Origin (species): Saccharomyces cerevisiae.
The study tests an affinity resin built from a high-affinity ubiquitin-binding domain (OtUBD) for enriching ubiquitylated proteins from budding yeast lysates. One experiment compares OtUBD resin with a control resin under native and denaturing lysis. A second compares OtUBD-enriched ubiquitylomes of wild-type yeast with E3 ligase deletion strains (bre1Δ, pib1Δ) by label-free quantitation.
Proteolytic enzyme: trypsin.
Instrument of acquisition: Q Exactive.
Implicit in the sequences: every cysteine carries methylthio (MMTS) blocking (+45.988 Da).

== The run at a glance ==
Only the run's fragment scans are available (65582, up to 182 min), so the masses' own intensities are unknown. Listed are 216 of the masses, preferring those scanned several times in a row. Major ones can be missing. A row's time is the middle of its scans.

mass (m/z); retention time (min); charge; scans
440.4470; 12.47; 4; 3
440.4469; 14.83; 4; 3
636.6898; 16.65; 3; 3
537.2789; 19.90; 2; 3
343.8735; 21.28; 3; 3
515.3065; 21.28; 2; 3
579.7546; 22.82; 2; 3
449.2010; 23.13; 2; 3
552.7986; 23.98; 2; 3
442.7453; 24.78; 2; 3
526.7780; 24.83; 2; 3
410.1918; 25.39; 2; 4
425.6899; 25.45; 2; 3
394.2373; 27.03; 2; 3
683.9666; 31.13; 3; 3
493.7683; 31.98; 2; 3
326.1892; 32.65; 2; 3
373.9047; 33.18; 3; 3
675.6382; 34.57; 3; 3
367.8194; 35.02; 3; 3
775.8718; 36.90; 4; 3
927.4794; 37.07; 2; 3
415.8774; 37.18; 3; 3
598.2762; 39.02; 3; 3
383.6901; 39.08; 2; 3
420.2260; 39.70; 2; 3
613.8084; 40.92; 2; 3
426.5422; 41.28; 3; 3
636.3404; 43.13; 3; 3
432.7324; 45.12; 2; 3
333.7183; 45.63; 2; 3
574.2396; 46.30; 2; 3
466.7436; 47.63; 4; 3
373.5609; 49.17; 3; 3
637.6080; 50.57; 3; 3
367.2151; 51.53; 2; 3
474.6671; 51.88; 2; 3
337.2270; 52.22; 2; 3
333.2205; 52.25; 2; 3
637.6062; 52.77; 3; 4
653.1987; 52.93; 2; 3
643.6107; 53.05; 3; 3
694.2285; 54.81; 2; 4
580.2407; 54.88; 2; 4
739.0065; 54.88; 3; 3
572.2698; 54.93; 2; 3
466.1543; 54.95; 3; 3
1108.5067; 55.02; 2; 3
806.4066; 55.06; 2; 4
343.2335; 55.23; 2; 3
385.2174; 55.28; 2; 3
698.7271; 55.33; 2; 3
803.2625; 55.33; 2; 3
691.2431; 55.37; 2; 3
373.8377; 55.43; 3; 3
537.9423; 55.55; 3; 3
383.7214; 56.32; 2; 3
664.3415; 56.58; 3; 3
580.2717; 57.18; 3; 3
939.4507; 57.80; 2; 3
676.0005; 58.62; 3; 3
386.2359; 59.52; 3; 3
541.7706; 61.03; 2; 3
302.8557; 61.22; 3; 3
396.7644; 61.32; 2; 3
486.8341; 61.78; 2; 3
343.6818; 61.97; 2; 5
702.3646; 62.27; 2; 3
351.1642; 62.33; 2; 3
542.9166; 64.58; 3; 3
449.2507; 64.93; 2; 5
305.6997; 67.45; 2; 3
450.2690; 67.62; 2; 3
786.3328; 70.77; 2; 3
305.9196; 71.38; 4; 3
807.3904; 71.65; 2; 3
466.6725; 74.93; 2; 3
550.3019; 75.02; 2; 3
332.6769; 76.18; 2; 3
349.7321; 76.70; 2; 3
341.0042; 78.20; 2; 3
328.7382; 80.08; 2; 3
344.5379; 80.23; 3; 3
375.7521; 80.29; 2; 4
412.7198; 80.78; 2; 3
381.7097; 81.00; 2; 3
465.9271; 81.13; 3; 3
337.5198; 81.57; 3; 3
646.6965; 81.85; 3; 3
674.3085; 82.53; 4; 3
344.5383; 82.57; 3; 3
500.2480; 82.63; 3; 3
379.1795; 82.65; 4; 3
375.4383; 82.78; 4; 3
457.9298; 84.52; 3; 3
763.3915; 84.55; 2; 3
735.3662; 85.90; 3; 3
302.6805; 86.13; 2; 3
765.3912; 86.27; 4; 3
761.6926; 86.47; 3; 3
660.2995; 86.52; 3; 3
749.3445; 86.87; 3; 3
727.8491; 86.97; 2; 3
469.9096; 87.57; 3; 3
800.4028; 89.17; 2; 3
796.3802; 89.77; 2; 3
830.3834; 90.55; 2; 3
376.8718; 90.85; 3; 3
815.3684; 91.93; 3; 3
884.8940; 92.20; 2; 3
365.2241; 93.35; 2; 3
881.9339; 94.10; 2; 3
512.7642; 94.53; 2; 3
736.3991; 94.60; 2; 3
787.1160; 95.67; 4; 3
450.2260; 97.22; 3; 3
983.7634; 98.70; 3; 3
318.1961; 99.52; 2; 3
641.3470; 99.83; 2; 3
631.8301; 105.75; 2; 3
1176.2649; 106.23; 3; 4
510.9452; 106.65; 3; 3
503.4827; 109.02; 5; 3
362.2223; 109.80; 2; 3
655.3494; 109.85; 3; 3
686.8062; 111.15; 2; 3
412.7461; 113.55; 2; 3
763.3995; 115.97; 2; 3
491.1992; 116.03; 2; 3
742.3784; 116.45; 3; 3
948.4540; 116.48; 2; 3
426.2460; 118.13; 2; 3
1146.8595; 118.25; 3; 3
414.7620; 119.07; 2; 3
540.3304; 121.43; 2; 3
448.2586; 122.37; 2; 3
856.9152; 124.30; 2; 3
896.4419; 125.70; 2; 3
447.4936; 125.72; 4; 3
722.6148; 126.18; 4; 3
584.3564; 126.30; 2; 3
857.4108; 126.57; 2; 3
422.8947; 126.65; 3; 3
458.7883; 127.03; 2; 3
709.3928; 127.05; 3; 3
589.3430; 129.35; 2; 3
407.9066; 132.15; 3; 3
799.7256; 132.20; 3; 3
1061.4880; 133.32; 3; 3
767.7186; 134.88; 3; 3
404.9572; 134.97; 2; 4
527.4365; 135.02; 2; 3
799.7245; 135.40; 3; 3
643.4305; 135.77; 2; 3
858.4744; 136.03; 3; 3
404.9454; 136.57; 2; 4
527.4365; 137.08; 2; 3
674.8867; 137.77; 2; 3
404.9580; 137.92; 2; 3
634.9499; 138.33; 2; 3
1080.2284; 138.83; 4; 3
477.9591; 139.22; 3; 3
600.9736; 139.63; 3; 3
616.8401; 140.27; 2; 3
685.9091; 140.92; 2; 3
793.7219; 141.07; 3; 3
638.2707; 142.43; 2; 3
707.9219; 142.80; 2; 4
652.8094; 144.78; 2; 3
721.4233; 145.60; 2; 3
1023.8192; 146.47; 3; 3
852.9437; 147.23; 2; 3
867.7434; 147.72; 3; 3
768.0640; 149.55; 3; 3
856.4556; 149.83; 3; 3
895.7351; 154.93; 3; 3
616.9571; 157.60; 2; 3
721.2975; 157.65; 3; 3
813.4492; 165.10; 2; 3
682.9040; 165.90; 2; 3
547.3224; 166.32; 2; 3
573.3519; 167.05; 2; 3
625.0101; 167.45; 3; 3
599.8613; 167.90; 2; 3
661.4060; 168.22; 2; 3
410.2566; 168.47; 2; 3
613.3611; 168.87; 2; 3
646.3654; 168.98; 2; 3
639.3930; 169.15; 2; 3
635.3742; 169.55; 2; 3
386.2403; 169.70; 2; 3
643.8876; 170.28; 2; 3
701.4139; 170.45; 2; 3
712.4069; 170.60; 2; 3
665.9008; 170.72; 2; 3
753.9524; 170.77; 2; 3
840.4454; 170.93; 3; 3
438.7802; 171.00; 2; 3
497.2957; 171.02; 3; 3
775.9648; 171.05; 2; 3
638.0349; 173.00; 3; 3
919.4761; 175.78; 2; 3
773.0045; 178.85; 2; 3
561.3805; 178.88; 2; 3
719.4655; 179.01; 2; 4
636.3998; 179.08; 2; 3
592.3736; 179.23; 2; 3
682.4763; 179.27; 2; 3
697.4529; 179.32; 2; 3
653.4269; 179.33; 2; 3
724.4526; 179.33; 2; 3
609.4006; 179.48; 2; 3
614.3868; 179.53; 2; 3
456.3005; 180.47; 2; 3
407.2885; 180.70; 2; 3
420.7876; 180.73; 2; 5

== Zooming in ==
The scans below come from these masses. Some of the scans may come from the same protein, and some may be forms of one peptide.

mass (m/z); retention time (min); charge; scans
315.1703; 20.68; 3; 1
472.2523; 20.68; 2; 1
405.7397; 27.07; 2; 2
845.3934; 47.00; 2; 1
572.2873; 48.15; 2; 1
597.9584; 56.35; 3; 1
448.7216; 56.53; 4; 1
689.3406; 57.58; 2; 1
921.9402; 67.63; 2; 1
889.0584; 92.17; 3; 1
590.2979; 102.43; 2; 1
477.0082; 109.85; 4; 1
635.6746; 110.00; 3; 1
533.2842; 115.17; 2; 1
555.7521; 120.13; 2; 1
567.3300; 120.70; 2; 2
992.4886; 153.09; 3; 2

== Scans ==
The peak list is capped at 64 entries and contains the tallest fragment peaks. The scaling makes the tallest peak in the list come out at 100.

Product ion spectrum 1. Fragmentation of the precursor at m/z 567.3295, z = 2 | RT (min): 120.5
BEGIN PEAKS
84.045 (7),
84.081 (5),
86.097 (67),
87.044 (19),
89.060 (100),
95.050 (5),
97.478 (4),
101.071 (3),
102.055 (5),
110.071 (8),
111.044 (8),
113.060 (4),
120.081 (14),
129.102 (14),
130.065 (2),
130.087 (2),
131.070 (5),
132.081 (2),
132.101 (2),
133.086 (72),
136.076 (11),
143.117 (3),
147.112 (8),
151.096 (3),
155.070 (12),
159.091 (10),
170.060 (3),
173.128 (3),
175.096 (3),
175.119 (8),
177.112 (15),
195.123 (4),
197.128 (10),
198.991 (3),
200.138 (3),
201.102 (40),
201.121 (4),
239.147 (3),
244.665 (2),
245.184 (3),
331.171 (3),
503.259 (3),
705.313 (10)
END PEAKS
Peptide: unassigned

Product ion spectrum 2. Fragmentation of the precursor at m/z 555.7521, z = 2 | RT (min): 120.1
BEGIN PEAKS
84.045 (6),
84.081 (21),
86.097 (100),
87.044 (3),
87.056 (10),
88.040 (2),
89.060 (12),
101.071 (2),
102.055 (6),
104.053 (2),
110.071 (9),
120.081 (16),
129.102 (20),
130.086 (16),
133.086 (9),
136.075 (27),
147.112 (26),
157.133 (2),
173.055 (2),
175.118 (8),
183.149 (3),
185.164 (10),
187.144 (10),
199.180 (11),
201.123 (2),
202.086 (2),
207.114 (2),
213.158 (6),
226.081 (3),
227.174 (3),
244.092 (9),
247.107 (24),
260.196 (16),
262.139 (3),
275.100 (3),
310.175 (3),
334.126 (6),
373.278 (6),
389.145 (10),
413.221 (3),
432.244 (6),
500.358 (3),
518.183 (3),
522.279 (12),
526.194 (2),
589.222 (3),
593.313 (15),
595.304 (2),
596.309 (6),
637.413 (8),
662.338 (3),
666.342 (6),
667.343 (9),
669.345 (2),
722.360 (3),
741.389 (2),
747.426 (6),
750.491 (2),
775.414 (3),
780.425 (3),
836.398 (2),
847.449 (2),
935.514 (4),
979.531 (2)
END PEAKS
Peptide: [-17.0265]-QYNEACLLK
Conf.: 0.99
Protein: Alpha-1,2-mannosyltransferase MNN2 (MNN2, P38069)
Marked peaks: 147.112: y1, 260.196: y2, 373.278: y3, 522.279: y4, 593.313: y5, 722.360: y6, 836.398: y7, 275.100: b2, 389.145: b3, 518.183: b4, 589.222: b5, 129.102: y1-H2O, 130.086: y1-NH3, 84.045: a1, 247.107: a2, 199.180: int(LL-CO), 226.081: int(NE-H2O), 227.174: int(LL), 244.092: int(NE), 334.126: int(ACL), 84.081: imm(K-NH3), 86.097: imm(L/I), 87.056: imm(N), 101.071: imm(Q), 102.055: imm(E), 136.075: imm(Y)

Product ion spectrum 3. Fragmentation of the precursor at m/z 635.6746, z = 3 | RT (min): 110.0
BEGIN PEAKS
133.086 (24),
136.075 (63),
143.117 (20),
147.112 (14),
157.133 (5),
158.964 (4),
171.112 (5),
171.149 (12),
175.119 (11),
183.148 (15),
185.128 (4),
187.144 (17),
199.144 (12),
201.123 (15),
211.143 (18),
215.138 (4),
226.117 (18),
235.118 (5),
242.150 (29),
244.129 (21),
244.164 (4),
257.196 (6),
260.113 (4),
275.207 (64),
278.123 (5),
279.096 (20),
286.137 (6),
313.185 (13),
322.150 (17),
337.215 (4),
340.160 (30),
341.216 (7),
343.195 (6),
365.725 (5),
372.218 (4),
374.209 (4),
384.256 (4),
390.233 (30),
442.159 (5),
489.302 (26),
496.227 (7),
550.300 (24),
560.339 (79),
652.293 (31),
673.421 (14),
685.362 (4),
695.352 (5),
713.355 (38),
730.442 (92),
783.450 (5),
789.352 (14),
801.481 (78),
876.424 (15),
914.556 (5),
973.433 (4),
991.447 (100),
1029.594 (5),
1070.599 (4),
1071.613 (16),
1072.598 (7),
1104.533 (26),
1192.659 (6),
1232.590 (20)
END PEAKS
Peptide: TTHPLYYDIAGIAVDKK
Conf.: 0.99
Protein: Alpha-1,2-mannosyltransferase MNN2 (MNN2, P38069)
Marked peaks: 147.112: y1, 275.207: y2, 390.233: y3, 489.302: y4, 560.339: y5, 673.421: y6, 337.215: y6 2+, 730.442: y7, 365.725: y7 2+, 801.481: y8, 914.556: y9, 1029.594: y10, 1192.659: y11, 340.160: b3, 550.300: b5, 713.355: b6, 876.424: b7, 991.447: b8, 496.227: b8 2+, 1104.533: b9, 1232.590: b11, 257.196: y2-H2O, 322.150: b3-H2O, 695.352: b6-H2O, 973.433: b8-H2O, 685.362: a6, 143.117: int(GI-CO), 157.133: int(IA-CO), 171.112: int(GI), 183.148: int(PL-CO), 185.128: int(IA), 211.143: int(PL), 235.118: int(HP), 242.150: int(IAG), 244.129: int(DK), 279.096: int(YD), 286.137: int(AVD), 313.185: int(AGIA), 341.216: int(GIAV), 343.195: int(VDK), 374.209: int(PLY), 442.159: int(YYD), 652.293: int(PLYYD), 136.075: imm(Y)

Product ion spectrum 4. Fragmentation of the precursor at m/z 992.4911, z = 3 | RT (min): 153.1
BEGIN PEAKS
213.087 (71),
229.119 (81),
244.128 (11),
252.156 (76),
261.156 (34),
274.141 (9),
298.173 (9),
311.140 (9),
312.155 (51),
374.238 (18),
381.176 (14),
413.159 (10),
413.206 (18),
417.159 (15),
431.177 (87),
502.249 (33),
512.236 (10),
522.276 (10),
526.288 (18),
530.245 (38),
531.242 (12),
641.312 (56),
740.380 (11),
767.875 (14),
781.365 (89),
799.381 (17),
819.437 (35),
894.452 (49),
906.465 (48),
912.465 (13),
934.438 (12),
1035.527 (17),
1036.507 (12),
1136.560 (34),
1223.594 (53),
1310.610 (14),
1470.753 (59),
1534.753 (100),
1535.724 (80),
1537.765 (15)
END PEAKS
Peptide: DLSDVPLSDLDGTIPDVSTESGQLM[+15.9949]INK
Conf.: 0.90
Protein: Alpha-1,2-mannosyltransferase MNN2 (MNN2, P38069)
Marked peaks: 261.156: y2, 374.238: y3, 819.437: y7, 906.465: y8, 1136.560: y10, 1223.594: y11, 1534.753: y14, 767.875: y14 2+, 229.119: b2, 431.177: b4, 530.245: b5, 740.380: b7, 244.128: y2-NH3, 894.452: y17-H2O 2+, 512.236: b5-H2O, 1310.610: b13-H2O, 502.249: a5, 213.087: int(PD), 298.173: int(PLS), 312.155: int(DVP), 413.206: int(PLSD), 526.288: int(PLSDL), 641.312: int(PLSDLD)

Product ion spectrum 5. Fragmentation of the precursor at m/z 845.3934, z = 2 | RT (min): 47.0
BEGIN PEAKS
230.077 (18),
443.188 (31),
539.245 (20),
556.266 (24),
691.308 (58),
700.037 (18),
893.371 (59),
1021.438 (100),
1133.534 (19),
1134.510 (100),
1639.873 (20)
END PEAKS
Peptide: INDNVIQSN[+0.9840]SNSNNR
Conf.: 0.85
Protein: Arrestin-related trafficking adapter 6 (ALY1, P36117)
Marked peaks: 691.308: y6, 893.371: y8, 1021.438: y9, 1134.510: y10, 556.266: b5, 539.245: b5-NH3, 230.077: int(ND), 443.188: int(NDNV)

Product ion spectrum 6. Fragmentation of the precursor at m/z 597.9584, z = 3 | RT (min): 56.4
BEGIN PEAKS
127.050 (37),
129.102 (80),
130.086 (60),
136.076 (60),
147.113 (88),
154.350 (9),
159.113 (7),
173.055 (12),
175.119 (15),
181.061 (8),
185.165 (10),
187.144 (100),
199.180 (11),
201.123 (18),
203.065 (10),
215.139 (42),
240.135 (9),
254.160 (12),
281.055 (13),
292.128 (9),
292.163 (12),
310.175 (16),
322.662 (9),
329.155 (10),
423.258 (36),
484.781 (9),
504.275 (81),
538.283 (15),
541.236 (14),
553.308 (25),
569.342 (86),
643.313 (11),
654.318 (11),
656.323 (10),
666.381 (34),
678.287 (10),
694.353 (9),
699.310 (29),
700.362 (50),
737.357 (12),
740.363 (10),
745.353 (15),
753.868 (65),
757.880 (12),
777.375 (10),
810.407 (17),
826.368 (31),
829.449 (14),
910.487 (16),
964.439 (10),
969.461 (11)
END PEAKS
Peptide: GDIGDRPDHYKDLYK
Conf.: 0.99
Protein: Alpha-1,2-mannosyltransferase MNN2 (MNN2, P38069)
Marked peaks: 147.113: y1, 310.175: y2, 423.258: y3, 538.283: y4, 666.381: y5, 829.449: y6, 753.868: y12 2+, 810.407: y13 2+, 173.055: b2, 826.368: b8, 129.102: y1-H2O, 130.086: y1-NH3, 292.163: y2-H2O, 745.353: y12-NH3 2+, 329.155: int(GDR), 136.076: imm(Y)

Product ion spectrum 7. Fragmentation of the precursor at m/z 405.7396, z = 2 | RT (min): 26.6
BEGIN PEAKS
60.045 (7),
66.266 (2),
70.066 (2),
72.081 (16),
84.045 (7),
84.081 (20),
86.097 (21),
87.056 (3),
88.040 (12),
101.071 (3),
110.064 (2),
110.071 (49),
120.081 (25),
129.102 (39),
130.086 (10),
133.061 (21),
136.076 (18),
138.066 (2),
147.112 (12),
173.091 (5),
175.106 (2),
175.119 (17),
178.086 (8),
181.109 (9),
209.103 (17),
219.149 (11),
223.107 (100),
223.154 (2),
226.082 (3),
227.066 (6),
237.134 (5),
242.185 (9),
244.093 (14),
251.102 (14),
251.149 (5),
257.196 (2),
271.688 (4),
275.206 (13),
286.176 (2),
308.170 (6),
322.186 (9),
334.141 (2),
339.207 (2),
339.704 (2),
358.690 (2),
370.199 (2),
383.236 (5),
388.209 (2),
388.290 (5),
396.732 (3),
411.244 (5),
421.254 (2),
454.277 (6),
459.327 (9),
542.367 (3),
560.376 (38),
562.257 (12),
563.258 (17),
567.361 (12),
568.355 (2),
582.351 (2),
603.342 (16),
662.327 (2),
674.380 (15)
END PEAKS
Peptide: SYTALKK
Conf.: 0.99
Protein: Alpha-1,2-mannosyltransferase MNN2 (MNN2, P38069)
Marked peaks: 147.112: y1, 275.206: y2, 388.290: y3, 459.327: y4, 560.376: y5, 251.102: b2, 129.102: y1-H2O, 130.086: y1-NH3, 257.196: y2-H2O, 542.367: y5-H2O, 271.688: y5-H2O 2+, 334.141: b3-H2O, 60.045: a1, 223.107: a2, 396.732: prec-H2O 2+, 286.176: int(TAL), 84.081: imm(K-NH3), 86.097: imm(L/I), 136.076: imm(Y)

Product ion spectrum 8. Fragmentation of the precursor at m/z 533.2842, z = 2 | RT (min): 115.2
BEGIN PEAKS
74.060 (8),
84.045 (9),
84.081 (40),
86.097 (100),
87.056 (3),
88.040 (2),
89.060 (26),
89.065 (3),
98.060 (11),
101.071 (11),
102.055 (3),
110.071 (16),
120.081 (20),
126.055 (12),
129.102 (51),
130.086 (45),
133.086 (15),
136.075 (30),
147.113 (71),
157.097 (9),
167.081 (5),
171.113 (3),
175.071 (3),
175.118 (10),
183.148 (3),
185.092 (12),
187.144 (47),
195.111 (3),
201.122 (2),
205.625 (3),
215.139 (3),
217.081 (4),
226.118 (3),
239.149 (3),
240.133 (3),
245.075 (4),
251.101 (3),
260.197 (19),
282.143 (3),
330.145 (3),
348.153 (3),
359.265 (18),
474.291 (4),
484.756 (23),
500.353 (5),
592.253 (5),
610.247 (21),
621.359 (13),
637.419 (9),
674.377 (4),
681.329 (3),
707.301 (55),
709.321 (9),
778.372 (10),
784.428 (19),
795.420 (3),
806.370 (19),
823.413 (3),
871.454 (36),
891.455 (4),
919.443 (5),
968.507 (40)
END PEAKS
Peptide: PPSYFDVLK
Conf.: 0.99
Protein: Arrestin-related trafficking adapter 6 (ALY1, P36117)
Marked peaks: 147.113: y1, 260.197: y2, 359.265: y3, 474.291: y4, 621.359: y5, 784.428: y6, 871.454: y7, 968.507: y8, 484.756: y8 2+, 195.111: b2, 282.143: b3, 707.301: b6, 806.370: b7, 129.102: y1-H2O, 130.086: y1-NH3, 778.372: a7, 157.097: int(PS-CO), 167.081: int(PS-H2O), 185.092: int(PS), 251.101: int(SY), 330.145: int(PSY-H2O), 348.153: int(PSY), 610.247: int(PSYFD), 709.321: int(PSYFDV), 84.081: imm(K-NH3), 86.097: imm(L/I), 88.040: imm(D), 120.081: imm(F), 136.075: imm(Y)

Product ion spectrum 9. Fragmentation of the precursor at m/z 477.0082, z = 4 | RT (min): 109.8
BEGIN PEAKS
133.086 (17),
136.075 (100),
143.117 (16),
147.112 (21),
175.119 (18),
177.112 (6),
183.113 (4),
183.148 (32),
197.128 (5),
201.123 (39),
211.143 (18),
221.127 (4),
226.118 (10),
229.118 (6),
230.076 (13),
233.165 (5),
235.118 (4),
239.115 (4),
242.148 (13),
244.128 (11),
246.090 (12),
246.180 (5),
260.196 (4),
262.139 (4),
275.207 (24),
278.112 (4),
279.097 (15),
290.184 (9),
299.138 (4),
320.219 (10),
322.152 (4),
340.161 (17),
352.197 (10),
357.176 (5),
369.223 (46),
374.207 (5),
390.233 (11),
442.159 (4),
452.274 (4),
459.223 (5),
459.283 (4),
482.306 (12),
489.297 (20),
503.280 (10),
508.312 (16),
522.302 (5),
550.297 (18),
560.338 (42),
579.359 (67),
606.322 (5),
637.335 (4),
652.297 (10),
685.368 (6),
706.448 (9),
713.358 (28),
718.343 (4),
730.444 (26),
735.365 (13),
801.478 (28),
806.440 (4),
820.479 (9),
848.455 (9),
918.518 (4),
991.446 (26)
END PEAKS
Same neutral mass as scan 3, in a different charge state and at about the same time. Recurring here: that scan's b8, y1, y2, y3, y4, y5, y7 and y8.
Peptide: TTHPLYYDIAGIAVDKK
Conf.: 0.99
Protein: Alpha-1,2-mannosyltransferase MNN2 (MNN2, P38069)
Marked peaks: 147.112: y1, 275.207: y2, 390.233: y3, 489.297: y4, 560.338: y5, 730.444: y7, 801.478: y8, 340.161: b3, 550.297: b5, 713.358: b6, 991.446: b8, 322.152: b3-H2O, 522.302: a5, 685.368: a6, 242.148: int(IAG), 357.176: int(DIAG), 374.207: int(PLY), 442.159: int(YYD), 652.297: int(PLYYD), 136.075: imm(Y)

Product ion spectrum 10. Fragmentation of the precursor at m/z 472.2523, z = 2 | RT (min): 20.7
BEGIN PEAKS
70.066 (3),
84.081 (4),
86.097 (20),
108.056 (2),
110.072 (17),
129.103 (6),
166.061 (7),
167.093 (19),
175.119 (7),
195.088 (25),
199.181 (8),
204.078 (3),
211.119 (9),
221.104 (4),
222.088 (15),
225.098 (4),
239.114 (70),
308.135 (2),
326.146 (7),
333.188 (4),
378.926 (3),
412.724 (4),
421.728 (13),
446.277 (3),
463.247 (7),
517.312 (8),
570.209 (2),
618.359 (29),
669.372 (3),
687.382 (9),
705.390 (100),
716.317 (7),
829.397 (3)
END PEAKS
Peptide: THSTAISAR
Conf.: 0.99
Protein: Phenylalanine--tRNA ligase alpha subunit (FRS2, P15625)
Marked peaks: 175.119: y1, 333.188: y3, 446.277: y4, 517.312: y5, 618.359: y6, 705.390: y7, 421.728: y8 2+, 239.114: b2, 326.146: b3, 687.382: y7-H2O, 412.724: y8-H2O 2+, 221.104: b2-H2O, 308.135: b3-H2O, 211.119: a2, 463.247: prec-H2O 2+, 225.098: int(HS), 86.097: imm(L/I), 110.072: imm(H)

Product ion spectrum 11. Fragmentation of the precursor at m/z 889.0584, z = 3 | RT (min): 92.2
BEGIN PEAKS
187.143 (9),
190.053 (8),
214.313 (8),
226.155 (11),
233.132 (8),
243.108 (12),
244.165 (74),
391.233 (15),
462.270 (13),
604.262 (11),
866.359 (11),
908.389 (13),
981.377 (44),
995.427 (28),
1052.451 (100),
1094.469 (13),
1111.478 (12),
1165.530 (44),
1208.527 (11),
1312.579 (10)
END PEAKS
Peptide: QNNQHFNDINQM[+15.9949]LGSSDEDAFPK
Conf.: 0.90
Protein: Arrestin-related trafficking adapter 6 (ALY1, P36117)
Marked peaks: 244.165: y2, 391.233: y3, 462.270: y4, 908.389: y8, 995.427: y9, 1052.451: y10, 1165.530: y11, 1312.579: y12, 243.108: b2, 1111.478: b9, 226.155: y2-H2O, 604.262: b5-H2O, 866.359: b7-NH3, 981.377: b8-NH3, 1094.469: b9-NH3

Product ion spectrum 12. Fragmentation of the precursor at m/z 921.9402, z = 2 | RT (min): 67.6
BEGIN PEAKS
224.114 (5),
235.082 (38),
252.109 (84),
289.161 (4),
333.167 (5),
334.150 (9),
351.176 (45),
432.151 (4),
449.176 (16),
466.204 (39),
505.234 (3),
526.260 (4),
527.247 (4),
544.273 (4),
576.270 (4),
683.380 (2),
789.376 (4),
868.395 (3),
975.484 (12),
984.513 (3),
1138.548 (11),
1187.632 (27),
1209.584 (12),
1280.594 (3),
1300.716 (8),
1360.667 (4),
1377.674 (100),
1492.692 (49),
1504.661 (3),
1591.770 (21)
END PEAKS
Peptide: NHVDPAAYSVNVASENR
Conf.: 0.99
Protein: Arrestin-related trafficking adapter 6 (ALY1, P36117)
Marked peaks: 289.161: y2, 505.234: y4, 576.270: y5, 789.376: y7, 975.484: y9, 1138.548: y10, 1209.584: y11, 1377.674: y13, 1492.692: y14, 1591.770: y15, 252.109: b2, 351.176: b3, 466.204: b4, 868.395: b8, 235.082: b2-NH3, 333.167: b3-H2O, 334.150: b3-NH3, 449.176: b4-NH3, 224.114: a2

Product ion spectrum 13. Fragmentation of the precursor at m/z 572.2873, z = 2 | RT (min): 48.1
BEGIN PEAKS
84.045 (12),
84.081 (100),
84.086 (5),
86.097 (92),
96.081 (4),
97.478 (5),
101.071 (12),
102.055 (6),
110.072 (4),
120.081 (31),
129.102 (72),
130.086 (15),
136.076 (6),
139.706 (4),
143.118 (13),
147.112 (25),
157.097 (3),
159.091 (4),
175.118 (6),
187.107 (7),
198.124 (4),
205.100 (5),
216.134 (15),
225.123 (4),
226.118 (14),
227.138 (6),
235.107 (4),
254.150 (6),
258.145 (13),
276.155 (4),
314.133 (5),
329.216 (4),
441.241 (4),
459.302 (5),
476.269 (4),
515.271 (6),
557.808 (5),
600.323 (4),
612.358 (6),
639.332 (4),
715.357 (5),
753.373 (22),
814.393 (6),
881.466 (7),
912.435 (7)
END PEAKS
Peptide: FDKNYSLEK
Conf.: 0.98
Protein: Alpha-1,2-mannosyltransferase MNN2 (MNN2, P38069)
Marked peaks: 147.112: y1, 276.155: y2, 476.269: y4, 639.332: y5, 753.373: y6, 881.466: y7, 441.241: y7 2+, 129.102: y1-H2O, 130.086: y1-NH3, 258.145: y2-H2O, 235.107: a2, 84.045: imm(E-H2O), 84.081: imm(K-NH3), 86.097: imm(L/I), 102.055: imm(E), 120.081: imm(F), 136.076: imm(Y)

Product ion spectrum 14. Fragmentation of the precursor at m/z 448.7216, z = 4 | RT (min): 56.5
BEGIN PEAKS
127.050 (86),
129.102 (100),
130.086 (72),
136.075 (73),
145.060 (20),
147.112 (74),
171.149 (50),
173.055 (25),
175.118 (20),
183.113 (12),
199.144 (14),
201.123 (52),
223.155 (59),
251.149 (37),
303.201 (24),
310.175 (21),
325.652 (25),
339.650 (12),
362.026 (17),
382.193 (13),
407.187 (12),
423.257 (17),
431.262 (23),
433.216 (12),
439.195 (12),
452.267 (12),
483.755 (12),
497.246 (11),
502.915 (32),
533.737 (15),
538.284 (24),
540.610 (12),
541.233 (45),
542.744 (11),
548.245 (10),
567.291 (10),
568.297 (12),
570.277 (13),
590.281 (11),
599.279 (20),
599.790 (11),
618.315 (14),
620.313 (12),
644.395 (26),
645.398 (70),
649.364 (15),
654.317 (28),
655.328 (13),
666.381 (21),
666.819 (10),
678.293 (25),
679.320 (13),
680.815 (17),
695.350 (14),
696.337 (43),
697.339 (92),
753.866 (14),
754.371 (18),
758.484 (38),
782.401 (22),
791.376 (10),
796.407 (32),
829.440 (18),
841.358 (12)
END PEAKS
Same neutral mass as scan 6, in a different charge state and at about the same time. The peaks in common include scan 6's b2, y1, y2, y3, y4, y5, y6 and y12 2+.
Peptide: GDIGDRPDHYKDLYK
Conf.: 0.99
Protein: Alpha-1,2-mannosyltransferase MNN2 (MNN2, P38069)
Marked peaks: 147.112: y1, 310.175: y2, 423.257: y3, 538.284: y4, 666.381: y5, 829.440: y6, 483.755: y7 2+, 753.866: y12 2+, 502.915: y12 3+, 540.610: y13 3+, 173.055: b2, 129.102: y1-H2O, 130.086: y1-NH3, 649.364: y5-NH3, 145.060: a2, 136.075: imm(Y), 754.371: y12 2+ iso1

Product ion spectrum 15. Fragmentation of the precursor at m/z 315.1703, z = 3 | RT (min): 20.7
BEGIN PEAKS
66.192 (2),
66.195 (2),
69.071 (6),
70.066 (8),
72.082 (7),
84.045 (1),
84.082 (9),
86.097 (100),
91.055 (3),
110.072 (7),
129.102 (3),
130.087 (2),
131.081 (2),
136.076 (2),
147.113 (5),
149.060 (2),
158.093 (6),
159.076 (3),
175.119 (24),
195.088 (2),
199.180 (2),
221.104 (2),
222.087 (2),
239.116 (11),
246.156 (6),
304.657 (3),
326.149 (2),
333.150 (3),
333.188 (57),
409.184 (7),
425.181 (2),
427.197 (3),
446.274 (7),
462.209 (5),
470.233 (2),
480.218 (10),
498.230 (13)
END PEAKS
The same neutral mass as scan 10, in a different charge state and at about the same time. Shared peaks include that scan's b2, b3, y1, y3 and y4.
Peptide: THSTAISAR
Conf.: 0.99
Protein: Phenylalanine--tRNA ligase alpha subunit (FRS2, P15625)
Marked peaks: 175.119: y1, 246.156: y2, 333.188: y3, 446.274: y4, 239.116: b2, 326.149: b3, 427.197: b4, 498.230: b5, 158.093: y1-NH3, 221.104: b2-H2O, 409.184: b4-H2O, 480.218: b5-H2O, 131.081: int(SA-CO), 159.076: int(SA), 86.097: imm(L/I), 110.072: imm(H)

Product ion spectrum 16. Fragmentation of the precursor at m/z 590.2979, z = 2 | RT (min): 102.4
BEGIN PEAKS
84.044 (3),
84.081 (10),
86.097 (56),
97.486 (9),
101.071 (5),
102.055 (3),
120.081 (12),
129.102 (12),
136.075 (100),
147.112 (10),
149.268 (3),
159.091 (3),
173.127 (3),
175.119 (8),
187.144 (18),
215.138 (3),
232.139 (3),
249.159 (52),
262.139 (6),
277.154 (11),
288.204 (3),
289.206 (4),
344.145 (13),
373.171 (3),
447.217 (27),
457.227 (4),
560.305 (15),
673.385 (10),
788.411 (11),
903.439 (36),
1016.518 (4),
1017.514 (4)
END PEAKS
Peptide: YLDDLLGQDK
Conf.: 0.99
Protein: Alpha-1,2-mannosyltransferase MNN2 (MNN2, P38069)
Marked peaks: 147.112: y1, 262.139: y2, 447.217: y4, 560.305: y5, 673.385: y6, 788.411: y7, 903.439: y8, 1016.518: y9, 277.154: b2, 129.102: y1-H2O, 373.171: y3-NH3, 249.159: a2, 344.145: int(LDD), 457.227: int(LDDL), 84.044: imm(Q-NH3), 84.081: imm(K-NH3), 86.097: imm(L/I), 101.071: imm(Q), 136.075: imm(Y), 1017.514: y9 iso1

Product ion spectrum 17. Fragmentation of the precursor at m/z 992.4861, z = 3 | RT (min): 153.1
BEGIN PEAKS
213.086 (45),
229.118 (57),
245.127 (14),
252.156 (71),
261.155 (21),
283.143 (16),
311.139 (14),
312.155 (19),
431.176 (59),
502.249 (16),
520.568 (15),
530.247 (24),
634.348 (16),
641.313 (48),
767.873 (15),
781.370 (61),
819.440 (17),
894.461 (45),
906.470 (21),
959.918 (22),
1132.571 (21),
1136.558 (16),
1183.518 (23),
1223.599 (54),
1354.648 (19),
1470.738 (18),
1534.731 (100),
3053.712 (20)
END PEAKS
Same precursor as scan 4 and at about the same time. Recurring here: that scan's b5, y2, y7, y8, y10, y11, y14 and y14 2+.
Peptide: DLSDVPLSDLDGTIPDVSTESGQLM[+15.9949]INK
Conf.: 0.90
Protein: Alpha-1,2-mannosyltransferase MNN2 (MNN2, P38069)
Marked peaks: 261.155: y2, 634.348: y5, 819.440: y7, 906.470: y8, 1136.558: y10, 1223.599: y11, 1534.731: y14, 767.873: y14 2+, 229.118: b2, 431.176: b4, 530.247: b5, 1470.738: y14-CH4SO, 502.249: a5, 213.086: int(PD), 312.155: int(DVP), 641.313: int(PLSDLD)

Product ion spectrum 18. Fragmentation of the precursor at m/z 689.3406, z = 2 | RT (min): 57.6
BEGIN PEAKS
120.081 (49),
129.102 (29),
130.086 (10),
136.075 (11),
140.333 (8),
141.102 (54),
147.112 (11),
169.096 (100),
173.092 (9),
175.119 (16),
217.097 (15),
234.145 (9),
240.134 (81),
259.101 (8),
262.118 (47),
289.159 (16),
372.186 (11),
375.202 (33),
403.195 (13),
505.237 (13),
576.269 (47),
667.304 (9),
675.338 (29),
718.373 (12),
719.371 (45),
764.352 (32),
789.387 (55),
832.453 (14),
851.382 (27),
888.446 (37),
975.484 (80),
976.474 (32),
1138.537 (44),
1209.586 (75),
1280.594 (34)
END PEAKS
Against scan 12, this peptide measures about 465.20 Da lighter. The peaks in common include that scan's y2, y4, y5, y7, y9, y10 and y11. Moved by the same mass: that scan's b8 to 403.195 (b4 here).
Peptide: PAAYSVNVASENR
Conf.: 0.99
Protein: Arrestin-related trafficking adapter 6 (ALY1, P36117)
Marked peaks: 175.119: y1, 289.159: y2, 505.237: y4, 576.269: y5, 675.338: y6, 789.387: y7, 888.446: y8, 975.484: y9, 1138.537: y10, 1209.586: y11, 169.096: b2, 240.134: b3, 403.195: b4, 141.102: a2, 375.202: a4, 372.186: int(NVAS), 136.075: imm(Y)

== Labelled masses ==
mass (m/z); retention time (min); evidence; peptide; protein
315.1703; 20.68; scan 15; THSTAISAR; FRS2
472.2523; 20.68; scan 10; THSTAISAR; FRS2
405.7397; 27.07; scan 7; SYTALKK; MNN2
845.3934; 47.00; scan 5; INDNVIQSN[+0.9840]SNSNNR; ALY1
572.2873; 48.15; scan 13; FDKNYSLEK; MNN2
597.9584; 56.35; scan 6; GDIGDRPDHYKDLYK; MNN2
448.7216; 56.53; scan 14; GDIGDRPDHYKDLYK; MNN2
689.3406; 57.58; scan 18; PAAYSVNVASENR; ALY1
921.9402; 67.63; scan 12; NHVDPAAYSVNVASENR; ALY1
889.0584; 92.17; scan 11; QNNQHFNDINQM[+15.9949]LGSSDEDAFPK; ALY1
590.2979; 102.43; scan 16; YLDDLLGQDK; MNN2
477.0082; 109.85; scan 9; TTHPLYYDIAGIAVDKK; MNN2
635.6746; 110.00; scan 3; TTHPLYYDIAGIAVDKK; MNN2
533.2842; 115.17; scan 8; PPSYFDVLK; ALY1
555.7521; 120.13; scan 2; [-17.0265]-QYNEACLLK; MNN2
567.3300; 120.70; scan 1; not assigned; -
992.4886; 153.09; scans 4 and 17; DLSDVPLSDLDGTIPDVSTESGQLM[+15.9949]INK; MNN2

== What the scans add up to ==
- Scans 2, 3, 4, 6, 7, 9, 13, 14, 16 and 17: 7 peptides of Alpha-1,2-mannosyltransferase MNN2 (MNN2, P38069). These scans cover residues 104-127, 299-315, 337-364, 470-478, 527-533 and 560-569 of its 597 residues.
- Scans 5, 8, 11, 12 and 18: 5 peptides of Arrestin-related trafficking adapter 6 (ALY1, P36117). These scans cover residues 683-691, 799-821, 836-850 and 885-901 of its 915 residues.